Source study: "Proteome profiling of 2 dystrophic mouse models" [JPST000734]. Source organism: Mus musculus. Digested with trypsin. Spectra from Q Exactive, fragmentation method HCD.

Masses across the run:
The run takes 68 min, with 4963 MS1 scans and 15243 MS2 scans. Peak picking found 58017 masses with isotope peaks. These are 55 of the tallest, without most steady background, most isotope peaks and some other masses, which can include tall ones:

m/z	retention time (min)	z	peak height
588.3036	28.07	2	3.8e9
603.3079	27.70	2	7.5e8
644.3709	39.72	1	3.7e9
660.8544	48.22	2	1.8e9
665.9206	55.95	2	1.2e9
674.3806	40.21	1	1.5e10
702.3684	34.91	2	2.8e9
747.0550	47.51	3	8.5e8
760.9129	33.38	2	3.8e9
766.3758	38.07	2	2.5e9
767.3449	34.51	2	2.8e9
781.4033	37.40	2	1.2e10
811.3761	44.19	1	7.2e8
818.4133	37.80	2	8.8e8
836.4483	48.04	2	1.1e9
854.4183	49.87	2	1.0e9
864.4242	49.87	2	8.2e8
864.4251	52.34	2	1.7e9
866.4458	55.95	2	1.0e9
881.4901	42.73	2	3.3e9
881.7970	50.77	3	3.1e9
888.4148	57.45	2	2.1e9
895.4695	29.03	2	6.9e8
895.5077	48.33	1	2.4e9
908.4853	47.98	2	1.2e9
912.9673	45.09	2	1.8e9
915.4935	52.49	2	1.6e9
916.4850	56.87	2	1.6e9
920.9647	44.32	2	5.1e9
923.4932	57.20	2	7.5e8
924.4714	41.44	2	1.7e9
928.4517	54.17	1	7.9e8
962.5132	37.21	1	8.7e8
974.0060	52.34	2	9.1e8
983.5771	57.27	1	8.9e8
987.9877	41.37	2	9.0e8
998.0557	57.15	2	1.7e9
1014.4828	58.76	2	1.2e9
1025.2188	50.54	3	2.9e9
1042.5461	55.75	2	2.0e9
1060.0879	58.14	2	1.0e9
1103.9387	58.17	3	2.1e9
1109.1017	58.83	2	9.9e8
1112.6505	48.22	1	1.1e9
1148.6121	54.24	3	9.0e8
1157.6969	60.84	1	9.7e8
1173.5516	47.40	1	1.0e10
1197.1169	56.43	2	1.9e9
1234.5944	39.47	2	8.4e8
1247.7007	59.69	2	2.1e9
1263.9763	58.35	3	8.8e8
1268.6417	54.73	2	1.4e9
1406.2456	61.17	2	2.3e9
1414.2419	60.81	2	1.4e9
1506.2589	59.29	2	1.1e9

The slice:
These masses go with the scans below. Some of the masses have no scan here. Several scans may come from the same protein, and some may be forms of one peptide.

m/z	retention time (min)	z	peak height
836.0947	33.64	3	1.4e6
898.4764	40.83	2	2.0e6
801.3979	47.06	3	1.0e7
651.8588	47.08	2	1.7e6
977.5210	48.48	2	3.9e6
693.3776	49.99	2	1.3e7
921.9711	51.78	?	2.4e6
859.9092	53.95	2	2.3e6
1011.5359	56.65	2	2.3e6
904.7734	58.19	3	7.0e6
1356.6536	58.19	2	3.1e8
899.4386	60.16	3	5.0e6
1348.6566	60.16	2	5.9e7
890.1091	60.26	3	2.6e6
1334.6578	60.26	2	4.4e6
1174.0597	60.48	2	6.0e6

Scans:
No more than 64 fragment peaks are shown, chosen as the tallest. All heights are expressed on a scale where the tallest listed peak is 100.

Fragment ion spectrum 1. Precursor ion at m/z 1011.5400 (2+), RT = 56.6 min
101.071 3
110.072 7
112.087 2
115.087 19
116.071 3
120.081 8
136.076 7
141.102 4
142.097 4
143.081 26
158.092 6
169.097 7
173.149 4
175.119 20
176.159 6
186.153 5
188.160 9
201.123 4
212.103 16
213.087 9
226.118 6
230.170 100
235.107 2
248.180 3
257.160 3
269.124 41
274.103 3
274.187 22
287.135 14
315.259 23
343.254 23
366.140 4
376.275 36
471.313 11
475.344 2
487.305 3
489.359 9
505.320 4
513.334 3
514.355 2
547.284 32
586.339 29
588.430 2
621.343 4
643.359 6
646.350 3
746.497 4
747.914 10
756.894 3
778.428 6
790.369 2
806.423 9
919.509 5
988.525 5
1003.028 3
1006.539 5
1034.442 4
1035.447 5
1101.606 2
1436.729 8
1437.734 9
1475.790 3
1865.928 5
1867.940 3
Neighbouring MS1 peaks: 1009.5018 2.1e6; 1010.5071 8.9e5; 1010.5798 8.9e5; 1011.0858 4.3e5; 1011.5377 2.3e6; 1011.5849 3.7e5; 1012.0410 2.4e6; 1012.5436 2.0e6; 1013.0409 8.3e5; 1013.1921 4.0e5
Candidates:
* [+229.1629]-IQDGYLSLLQDSGEVR	99%
Peak identities: y1 at 175.119; y2 at 274.187; y5 at 547.284; y7 at 790.369; y13 at 1436.729; b1 at 343.254; b2 at 471.313; b3 at 586.339; b4 at 643.359; b5 at 806.423; b6 at 919.509; b7 at 1006.539; b11 at 1475.790; y1-NH3 at 158.092; y2-NH3 at 257.160; b7-H2O at 988.525; b8-H2O at 1101.606; a1 at 315.259; a5 at 778.428; p-NH3 2+ at 1003.028; int SGE at 274.103; imm. Q at 101.071; imm. R-NH3 at 112.087; imm. Y at 136.076; tag ion at 230.170; y13 M+1 at 1437.734

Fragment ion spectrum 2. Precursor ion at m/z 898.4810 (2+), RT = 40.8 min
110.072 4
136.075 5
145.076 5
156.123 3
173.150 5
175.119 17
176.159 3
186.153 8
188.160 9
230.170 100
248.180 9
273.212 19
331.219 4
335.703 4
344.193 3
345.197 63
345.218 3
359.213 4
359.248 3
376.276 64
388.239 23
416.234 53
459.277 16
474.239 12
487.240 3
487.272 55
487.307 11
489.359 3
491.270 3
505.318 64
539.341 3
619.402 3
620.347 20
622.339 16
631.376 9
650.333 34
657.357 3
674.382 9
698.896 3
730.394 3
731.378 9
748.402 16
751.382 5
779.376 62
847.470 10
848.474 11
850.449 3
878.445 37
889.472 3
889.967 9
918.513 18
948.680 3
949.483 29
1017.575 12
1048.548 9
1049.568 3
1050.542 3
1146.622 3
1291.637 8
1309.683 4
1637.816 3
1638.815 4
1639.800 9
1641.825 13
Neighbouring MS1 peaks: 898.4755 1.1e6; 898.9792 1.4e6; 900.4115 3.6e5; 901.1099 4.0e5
Candidates:
* [+229.1629]-DAAYEVAVQDEK[+229.1629]	99%
Peak identities: y1 at 376.276; y2 at 505.318; y3 at 620.347; y4 at 748.402; y5 at 847.470; y6 at 918.513; y7 at 1017.575; y8 at 1146.622; y9 at 1309.683; b1 at 345.197; b2 at 416.234; b3 at 487.272; b4 at 650.333; b5 at 779.376; b6 at 878.445; b7 at 949.483; b8 at 1048.548; b10 at 1291.637; y1-NH3 at 359.248; y2-H2O at 487.307; y4-H2O at 730.394; y4-NH3 at 731.378; a2 at 388.239; a3 at 459.277; a4 at 622.339; a5 at 751.382; a6 at 850.449; p-H2O 2+ at 889.472; p-NH3 2+ at 889.967; imm. Y at 136.075; tag ion at 230.170; y5 M+1 at 848.474

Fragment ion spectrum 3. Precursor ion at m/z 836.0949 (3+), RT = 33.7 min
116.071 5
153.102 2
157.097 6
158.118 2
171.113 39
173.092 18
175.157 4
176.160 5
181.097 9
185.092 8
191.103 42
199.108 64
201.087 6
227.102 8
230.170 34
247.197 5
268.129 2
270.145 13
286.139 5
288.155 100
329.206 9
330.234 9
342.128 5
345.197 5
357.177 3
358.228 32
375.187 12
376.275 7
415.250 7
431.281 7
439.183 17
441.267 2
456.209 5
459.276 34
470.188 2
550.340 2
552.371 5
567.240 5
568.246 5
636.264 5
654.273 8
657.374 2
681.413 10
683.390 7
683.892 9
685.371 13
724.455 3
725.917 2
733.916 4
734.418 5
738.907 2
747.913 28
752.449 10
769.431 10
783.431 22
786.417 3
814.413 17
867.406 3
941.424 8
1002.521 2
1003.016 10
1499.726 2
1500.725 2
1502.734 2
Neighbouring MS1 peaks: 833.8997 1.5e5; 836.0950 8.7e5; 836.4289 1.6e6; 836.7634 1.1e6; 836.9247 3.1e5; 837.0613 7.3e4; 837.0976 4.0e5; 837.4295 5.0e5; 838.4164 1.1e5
Candidates:
* [+229.1629]-QTPEEPPK[+229.1629]EAPPEDQSPTA	99%
Peak identities: y2 at 191.103; y3 at 288.155; y4 at 375.187; y9 at 941.424; b1 at 358.228; b2 at 459.276; b4 at 685.371; b5 at 814.413; b8 2+ at 683.390; b9 2+ at 747.913; b10 2+ at 783.431; b14 2+ at 1002.521; y2-H2O at 173.092; y3-H2O at 270.145; y4-H2O at 357.177; b2-H2O at 441.267; b9-H2O 2+ at 738.907; a1 at 330.234; a2 at 431.281; a4 at 657.374; a5 at 786.417; int SP-CO at 157.097; int TP-CO at 171.113; int TP-H2O at 181.097; int SP at 185.092; int TP at 199.108; int EA at 201.087; int PE at 227.102; int SPT-H2O at 268.129; int SPT at 286.139; int PED at 342.128; int PPED at 439.183; int PEDQ at 470.188; int PPK[+229.1629] at 552.371; int PPEDQ at 567.240; int PPEDQS at 654.273; int EPPK[+229.1629] at 681.413; int PPK[+229.1629]EA at 752.449; tag ion at 230.170; b8 2+ M+1 at 683.892

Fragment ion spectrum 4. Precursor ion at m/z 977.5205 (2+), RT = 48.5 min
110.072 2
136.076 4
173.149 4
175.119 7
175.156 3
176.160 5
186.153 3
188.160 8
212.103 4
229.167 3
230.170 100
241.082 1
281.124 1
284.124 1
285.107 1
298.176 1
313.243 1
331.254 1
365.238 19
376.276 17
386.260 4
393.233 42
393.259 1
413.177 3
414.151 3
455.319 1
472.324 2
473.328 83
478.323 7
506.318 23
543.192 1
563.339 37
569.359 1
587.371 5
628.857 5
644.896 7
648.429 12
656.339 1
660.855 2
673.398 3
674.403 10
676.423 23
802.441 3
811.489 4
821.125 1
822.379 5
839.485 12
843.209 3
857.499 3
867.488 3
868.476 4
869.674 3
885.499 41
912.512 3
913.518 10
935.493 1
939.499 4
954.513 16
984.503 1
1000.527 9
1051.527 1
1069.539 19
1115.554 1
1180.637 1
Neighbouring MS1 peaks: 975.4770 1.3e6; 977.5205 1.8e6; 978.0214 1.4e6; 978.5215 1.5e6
Candidates:
* [+229.1629]-YLGLYN[+0.9840]DPNSNPK[+229.1629]	99%
Peak identities: y1 at 376.276; y2 at 473.328; y3 at 587.371; y4 at 674.403; y6 at 885.499; y7 at 1000.527; y8 at 1115.554; b1 at 393.233; b2 at 506.318; b3 at 563.339; b4 at 676.423; b5 at 839.485; b6 at 954.513; b7 at 1069.539; y2-H2O at 455.319; y3-H2O at 569.359; y6-H2O at 867.488; y6-NH3 at 868.476; b7-H2O at 1051.527; a1 at 365.238; a2 at 478.323; a4 at 648.429; a5 at 811.489; int PN at 212.103; int PNSN at 413.177; imm. Y at 136.076; tag ion at 230.170

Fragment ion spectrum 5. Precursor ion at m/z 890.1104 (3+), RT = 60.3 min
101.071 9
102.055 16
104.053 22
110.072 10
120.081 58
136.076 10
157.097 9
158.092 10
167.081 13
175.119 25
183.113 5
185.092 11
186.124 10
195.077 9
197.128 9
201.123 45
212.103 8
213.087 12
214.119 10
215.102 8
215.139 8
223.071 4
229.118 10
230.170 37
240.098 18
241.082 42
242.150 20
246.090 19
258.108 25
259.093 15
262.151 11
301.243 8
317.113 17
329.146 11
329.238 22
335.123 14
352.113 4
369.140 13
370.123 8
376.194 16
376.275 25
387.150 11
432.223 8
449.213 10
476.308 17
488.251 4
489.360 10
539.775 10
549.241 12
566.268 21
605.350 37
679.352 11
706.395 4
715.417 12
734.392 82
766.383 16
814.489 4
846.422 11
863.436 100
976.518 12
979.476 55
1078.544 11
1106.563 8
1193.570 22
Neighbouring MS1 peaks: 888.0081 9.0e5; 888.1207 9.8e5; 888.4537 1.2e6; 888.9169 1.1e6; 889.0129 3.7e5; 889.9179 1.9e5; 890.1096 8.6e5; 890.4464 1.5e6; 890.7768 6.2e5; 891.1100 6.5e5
Candidates:
* [+229.1629]-VFEEMNVDLQEELPSLW[+3.9949]NSR	90%
Peak identities: y1 at 175.119; y2 at 262.151; y3 at 376.194; y4 at 566.268; y5 at 679.352; y6 at 766.383; y7 at 863.436; y7 2+ at 432.223; y8 at 976.518; b1 at 329.238; b2 at 476.308; b3 at 605.350; b4 at 734.392; b6 at 979.476; b7 at 1078.544; b8 at 1193.570; y1-NH3 at 158.092; y4-NH3 at 549.241; a1 at 301.243; a4 at 706.395; int PS-CO at 157.097; int PS-H2O at 167.081; int SL-H2O at 183.113; int PS at 185.092; int NV-CO at 186.124; int SL at 201.123; int NV at 214.119; int VD at 215.102; int DL at 229.118; int QE-H2O at 240.098; int EE-H2O at 241.082; int LQ at 242.150; int MN at 246.090; int QE at 258.108; int EE at 259.093; int NVD at 329.146; int QEE-H2O at 369.140; int QEE at 387.150; int PSLW[+3.9949] at 488.251; imm. Q at 101.071; imm. E at 102.055; imm. M at 104.053; imm. F at 120.081; tag ion at 230.170

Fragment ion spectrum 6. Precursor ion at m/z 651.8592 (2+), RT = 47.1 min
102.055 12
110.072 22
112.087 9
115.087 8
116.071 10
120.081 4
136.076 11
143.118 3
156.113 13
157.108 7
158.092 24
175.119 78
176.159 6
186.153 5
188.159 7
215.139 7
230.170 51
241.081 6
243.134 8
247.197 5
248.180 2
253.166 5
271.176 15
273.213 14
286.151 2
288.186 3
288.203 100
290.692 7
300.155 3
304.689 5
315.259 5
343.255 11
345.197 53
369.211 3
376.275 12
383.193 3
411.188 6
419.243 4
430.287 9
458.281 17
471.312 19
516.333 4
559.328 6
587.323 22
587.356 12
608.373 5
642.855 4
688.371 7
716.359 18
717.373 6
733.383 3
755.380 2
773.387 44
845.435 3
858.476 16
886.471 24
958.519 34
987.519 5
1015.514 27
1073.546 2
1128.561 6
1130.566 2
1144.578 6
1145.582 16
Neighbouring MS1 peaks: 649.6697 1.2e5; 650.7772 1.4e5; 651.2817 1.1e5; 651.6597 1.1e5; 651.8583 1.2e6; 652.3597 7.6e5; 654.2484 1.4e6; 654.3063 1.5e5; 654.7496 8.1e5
Candidates:
* [+229.1629]-DLEEGLELR	99%
Peak identities: y1 at 175.119; y2 at 288.203; y5 at 587.356; y7 at 845.435; y8 at 958.519; b1 at 345.197; b2 at 458.281; b3 at 587.323; b4 at 716.359; b5 at 773.387; b6 at 886.471; b7 at 1015.514; y1-H2O at 157.108; y1-NH3 at 158.092; y2-NH3 at 271.176; b5-H2O at 755.380; a2 at 430.287; a3 at 559.328; a4 at 688.371; a6 at 858.476; a7 at 987.519; p-H2O 2+ at 642.855; int LE-CO at 215.139; int LE at 243.134; int EGL at 300.155; imm. E at 102.055; imm. R-NH3 at 112.087; tag ion at 230.170

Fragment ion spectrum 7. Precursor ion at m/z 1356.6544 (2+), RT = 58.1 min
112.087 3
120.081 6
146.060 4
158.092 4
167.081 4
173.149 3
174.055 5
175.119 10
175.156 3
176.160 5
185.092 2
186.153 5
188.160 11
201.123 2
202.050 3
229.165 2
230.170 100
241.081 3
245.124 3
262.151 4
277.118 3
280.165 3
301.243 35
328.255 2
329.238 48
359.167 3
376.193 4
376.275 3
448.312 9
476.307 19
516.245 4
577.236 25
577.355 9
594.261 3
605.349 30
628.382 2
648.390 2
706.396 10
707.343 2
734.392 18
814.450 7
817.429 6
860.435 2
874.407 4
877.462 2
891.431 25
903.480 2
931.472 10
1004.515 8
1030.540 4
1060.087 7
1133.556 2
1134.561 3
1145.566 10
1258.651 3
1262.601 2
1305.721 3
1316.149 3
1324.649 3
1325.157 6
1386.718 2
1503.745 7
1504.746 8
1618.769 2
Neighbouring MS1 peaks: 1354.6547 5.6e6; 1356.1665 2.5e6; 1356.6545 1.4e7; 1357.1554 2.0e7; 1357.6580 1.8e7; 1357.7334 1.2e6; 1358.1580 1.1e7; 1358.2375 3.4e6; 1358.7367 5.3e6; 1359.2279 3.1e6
Against scan 5, this peptide measures about 43.98 Da heavier. Shared peaks include scan 5's b1, b2, b3, b4, y1, y2 and y3.
Candidates:
* [+229.1629]-VFEEM[+15.9949]NVDLQEELPSLW[+31.9898]NSR	90%
Peak identities: y1 at 175.119; y2 at 262.151; y3 at 376.193; y4 at 594.261; y5 at 707.343; y7 at 891.431; y8 at 1004.515; y9 at 1133.556; y10 at 1262.601; y12 at 1503.745; y13 at 1618.769; b1 at 329.238; b2 at 476.307; b3 at 605.349; b4 at 734.392; y1-NH3 at 158.092; y2-NH3 at 245.124; y3-NH3 at 359.167; y4-NH3 at 577.236; y7-NH3 at 874.407; b5-CH4SO at 817.429; b6-CH4SO at 931.472; b7-CH4SO at 1030.540; b8-CH4SO at 1145.566; b9-CH4SO at 1258.651; b10-CH4SO at 1386.718; a1 at 301.243; a2 at 448.312; a3 at 577.355; a4 at 706.396; p-CH4SO 2+ at 1324.649; int PS-H2O at 167.081; int PS at 185.092; int SL at 201.123; int FE at 277.118; int PSLW[+31.9898] at 516.245; imm. R-NH3 at 112.087; imm. F at 120.081; tag ion at 230.170; y9 M+1 at 1134.561; p-CH4SO 2+ M+1 at 1325.157; y12 M+1 at 1504.746

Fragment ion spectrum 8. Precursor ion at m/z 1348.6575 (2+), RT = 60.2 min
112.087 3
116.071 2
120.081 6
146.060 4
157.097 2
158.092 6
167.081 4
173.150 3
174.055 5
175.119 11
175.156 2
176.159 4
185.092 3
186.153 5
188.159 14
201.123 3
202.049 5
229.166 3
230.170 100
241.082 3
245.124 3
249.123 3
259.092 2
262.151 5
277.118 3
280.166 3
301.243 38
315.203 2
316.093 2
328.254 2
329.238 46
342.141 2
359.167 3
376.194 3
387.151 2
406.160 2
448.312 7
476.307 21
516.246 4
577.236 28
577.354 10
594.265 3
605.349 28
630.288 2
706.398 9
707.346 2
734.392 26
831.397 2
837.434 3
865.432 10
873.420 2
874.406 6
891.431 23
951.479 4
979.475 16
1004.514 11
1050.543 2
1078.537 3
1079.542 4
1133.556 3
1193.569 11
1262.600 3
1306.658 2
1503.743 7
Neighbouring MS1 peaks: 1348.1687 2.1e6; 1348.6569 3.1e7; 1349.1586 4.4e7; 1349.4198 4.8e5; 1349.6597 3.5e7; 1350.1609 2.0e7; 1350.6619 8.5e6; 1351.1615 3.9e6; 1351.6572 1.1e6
Compared with scan 7, the neutral mass is about 15.99 Da lighter. Recurring here: scan 7's y3, y4, y5, y7, y8, y9, y10 and y12.
Candidates:
* [+229.1629]-VFEEMNVDLQEELPSLW[+31.9898]NSR	90%
Peak identities: y1 at 175.119; y2 at 262.151; y3 at 376.194; y4 at 594.265; y5 at 707.346; y7 at 891.431; y8 at 1004.514; y9 at 1133.556; y10 at 1262.600; y12 at 1503.743; b1 at 329.238; b2 at 476.307; b3 at 605.349; b4 at 734.392; b5 at 865.432; b6 at 979.475; b7 at 1078.537; b8 at 1193.569; b9 at 1306.658; y1-NH3 at 158.092; y2-NH3 at 245.124; y3-NH3 at 359.167; y4-NH3 at 577.236; y7-H2O at 873.420; y7-NH3 at 874.406; a1 at 301.243; a2 at 448.312; a3 at 577.354; a4 at 706.398; a5 at 837.434; a6 at 951.479; a7 at 1050.543; int PS-CO at 157.097; int PS-H2O at 167.081; int PS at 185.092; int SL at 201.123; int EE-H2O at 241.082; int FE-CO at 249.123; int EE at 259.092; int FE at 277.118; int QEE at 387.151; int FEE at 406.160; int PSLW[+31.9898] at 516.246; int PSLW[+31.9898]N at 630.288; imm. R-NH3 at 112.087; imm. F at 120.081; tag ion at 230.170; b7 M+1 at 1079.542

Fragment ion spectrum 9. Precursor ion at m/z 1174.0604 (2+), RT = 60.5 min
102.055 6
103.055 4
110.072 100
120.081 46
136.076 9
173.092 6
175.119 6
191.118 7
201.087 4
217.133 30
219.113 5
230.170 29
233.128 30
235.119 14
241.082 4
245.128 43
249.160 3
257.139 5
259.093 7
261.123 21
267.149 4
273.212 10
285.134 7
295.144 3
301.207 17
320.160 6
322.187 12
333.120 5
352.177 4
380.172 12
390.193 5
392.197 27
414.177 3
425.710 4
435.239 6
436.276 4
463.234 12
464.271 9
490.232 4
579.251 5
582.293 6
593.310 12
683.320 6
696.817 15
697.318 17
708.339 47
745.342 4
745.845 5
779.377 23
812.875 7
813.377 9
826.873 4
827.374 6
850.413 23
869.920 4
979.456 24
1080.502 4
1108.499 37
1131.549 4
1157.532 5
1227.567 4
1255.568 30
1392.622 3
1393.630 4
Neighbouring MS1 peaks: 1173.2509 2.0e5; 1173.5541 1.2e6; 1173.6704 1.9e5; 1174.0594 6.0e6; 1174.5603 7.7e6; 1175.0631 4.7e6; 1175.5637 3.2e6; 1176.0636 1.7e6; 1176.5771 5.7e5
Candidates:
* [+229.1629]-AYEDAAEEFHPYIPFFAT	99%
Peak identities: y5 at 582.293; b1 at 301.207; b2 at 464.271; b3 at 593.310; b4 at 708.339; b5 at 779.377; b6 at 850.413; b7 at 979.456; b8 at 1108.499; b9 at 1255.568; b10 at 1392.622; b10 2+ at 696.817; b11 2+ at 745.342; b12 2+ at 826.873; y1-H2O at 102.055; y2-H2O at 173.092; y3-H2O at 320.160; a1 at 273.212; a2 at 436.276; a8 at 1080.502; a9 at 1227.567; int FA-CO at 191.118; int AE at 201.087; int PF-CO at 217.133; int FA at 219.113; int PY-CO at 233.128; int HP at 235.119; int EE-H2O at 241.082; int PF at 245.128; int FH-CO at 257.139; int EE at 259.093; int PY at 261.123; int FF-CO at 267.149; int FH at 285.134; int FF at 295.144; int PFF at 392.197; int EFH at 414.177; int PFFA at 463.234; imm. H at 110.072; imm. F at 120.081; imm. Y at 136.076; tag ion at 230.170; b10 2+ M+1 at 697.318; b11 2+ M+1 at 745.845; b12 2+ M+1 at 827.374; b10 M+1 at 1393.630

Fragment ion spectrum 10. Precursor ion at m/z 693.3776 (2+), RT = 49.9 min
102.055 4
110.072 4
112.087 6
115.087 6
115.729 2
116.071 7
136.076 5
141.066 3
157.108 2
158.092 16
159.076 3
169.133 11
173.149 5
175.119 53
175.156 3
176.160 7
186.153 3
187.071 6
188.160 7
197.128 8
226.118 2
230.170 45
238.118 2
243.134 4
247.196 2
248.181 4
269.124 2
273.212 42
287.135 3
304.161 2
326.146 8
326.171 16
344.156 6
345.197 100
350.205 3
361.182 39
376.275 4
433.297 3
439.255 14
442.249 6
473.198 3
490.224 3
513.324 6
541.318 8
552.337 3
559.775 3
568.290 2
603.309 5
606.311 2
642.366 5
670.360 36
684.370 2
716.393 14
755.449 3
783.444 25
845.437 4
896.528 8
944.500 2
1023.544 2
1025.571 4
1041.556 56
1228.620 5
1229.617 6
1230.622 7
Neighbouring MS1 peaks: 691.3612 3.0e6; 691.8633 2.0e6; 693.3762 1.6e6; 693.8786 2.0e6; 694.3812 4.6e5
Candidates:
* [+229.1629]-DPVELIEGER	99%
Peak identities: y1 at 175.119; y2 at 304.161; y3 at 361.182; y4 at 490.224; y5 at 603.309; y6 at 716.393; y7 at 845.437; y8 at 944.500; y9 at 1041.556; b1 at 345.197; b2 at 442.249; b3 at 541.318; b4 at 670.360; b5 at 783.444; b6 at 896.528; b7 at 1025.571; y1-H2O at 157.108; y1-NH3 at 158.092; y2-NH3 at 287.135; y3-NH3 at 344.156; y4-NH3 at 473.198; y9-H2O at 1023.544; a3 at 513.324; a4 at 642.366; a5 at 755.449; p-H2O 2+ at 684.370; int EG-CO at 159.076; int PV-CO at 169.133; int EG at 187.071; int PV at 197.128; int EL at 243.134; int PVE at 326.171; int PVEL at 439.255; int PVELI at 552.337; imm. E at 102.055; imm. R-NH3 at 112.087; tag ion at 230.170

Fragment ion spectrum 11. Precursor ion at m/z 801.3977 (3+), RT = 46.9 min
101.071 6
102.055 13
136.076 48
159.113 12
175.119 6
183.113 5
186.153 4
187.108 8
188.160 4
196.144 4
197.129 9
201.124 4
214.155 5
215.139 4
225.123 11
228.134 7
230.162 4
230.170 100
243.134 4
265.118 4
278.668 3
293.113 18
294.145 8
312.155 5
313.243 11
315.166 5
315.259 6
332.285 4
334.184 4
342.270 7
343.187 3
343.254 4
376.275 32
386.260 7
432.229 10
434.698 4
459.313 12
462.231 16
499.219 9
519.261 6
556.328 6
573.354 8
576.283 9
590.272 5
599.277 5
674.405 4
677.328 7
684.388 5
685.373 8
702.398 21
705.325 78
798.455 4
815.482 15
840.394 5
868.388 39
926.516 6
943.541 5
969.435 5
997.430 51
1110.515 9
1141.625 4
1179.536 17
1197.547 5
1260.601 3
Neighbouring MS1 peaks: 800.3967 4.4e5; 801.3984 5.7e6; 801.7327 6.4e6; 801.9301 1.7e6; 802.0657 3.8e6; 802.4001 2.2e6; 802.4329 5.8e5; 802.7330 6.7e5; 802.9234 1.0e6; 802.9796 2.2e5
Candidates:
* [+229.1629]-SDSGEYELSVQIENMK[+229.1629]D	99%
Peak identities: b2 at 432.229; b3 at 519.261; b4 at 576.283; b5 at 705.325; b6 at 868.388; b7 at 997.430; b8 at 1110.515; b9 at 1197.547; b9-H2O at 1179.536; a5 at 677.328; a6 at 840.394; a7 at 969.435; int SVQ at 315.166; imm. Q at 101.071; imm. E at 102.055; imm. Y at 136.076; tag ion at 230.170

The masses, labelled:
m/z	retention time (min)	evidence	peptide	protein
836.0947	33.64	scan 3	[+229.1629]-QTPEEPPK[+229.1629]EAPPEDQSPTA	Mybpc2
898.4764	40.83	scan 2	[+229.1629]-DAAYEVAVQDEK[+229.1629]	Mybpc2
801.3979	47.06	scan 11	[+229.1629]-SDSGEYELSVQIENMK[+229.1629]D	Mybpc2
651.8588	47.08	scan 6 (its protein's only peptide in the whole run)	[+229.1629]-DLEEGLELR	Pex6 (rests on one peptide)
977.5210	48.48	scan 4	[+229.1629]-YLGLYN[+0.9840]DPNSNPK[+229.1629]	Slc25a12
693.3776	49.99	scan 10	[+229.1629]-DPVELIEGER	Casq1
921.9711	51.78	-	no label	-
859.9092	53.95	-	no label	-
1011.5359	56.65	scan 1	[+229.1629]-IQDGYLSLLQDSGEVR	Eif5a
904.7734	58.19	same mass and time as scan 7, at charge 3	[+229.1629]-VFEEM[+15.9949]NVDLQEELPSLW[+31.9898]NSR	Bin1
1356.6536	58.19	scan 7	[+229.1629]-VFEEM[+15.9949]NVDLQEELPSLW[+31.9898]NSR	Bin1
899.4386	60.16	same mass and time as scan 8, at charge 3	[+229.1629]-VFEEMNVDLQEELPSLW[+31.9898]NSR	Bin1
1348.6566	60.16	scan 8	[+229.1629]-VFEEMNVDLQEELPSLW[+31.9898]NSR	Bin1
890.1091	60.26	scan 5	[+229.1629]-VFEEMNVDLQEELPSLW[+3.9949]NSR	Bin1
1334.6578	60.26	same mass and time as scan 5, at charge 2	[+229.1629]-VFEEMNVDLQEELPSLW[+3.9949]NSR	Bin1
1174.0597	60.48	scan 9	[+229.1629]-AYEDAAEEFHPYIPFFAT	Casq1

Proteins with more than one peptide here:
- Scans 2, 3 and 11: 3 peptides of Myosin-binding protein C, fast-type (Mybpc2, Q5XKE0). These scans cover residues 25-43, 318-329 and 900-916 of its 1136 residues.
- Scans 9 and 10: 2 peptides of Calsequestrin-1 (Casq1, O09165). These scans cover residues 159-168 and 196-213 of its 405 residues.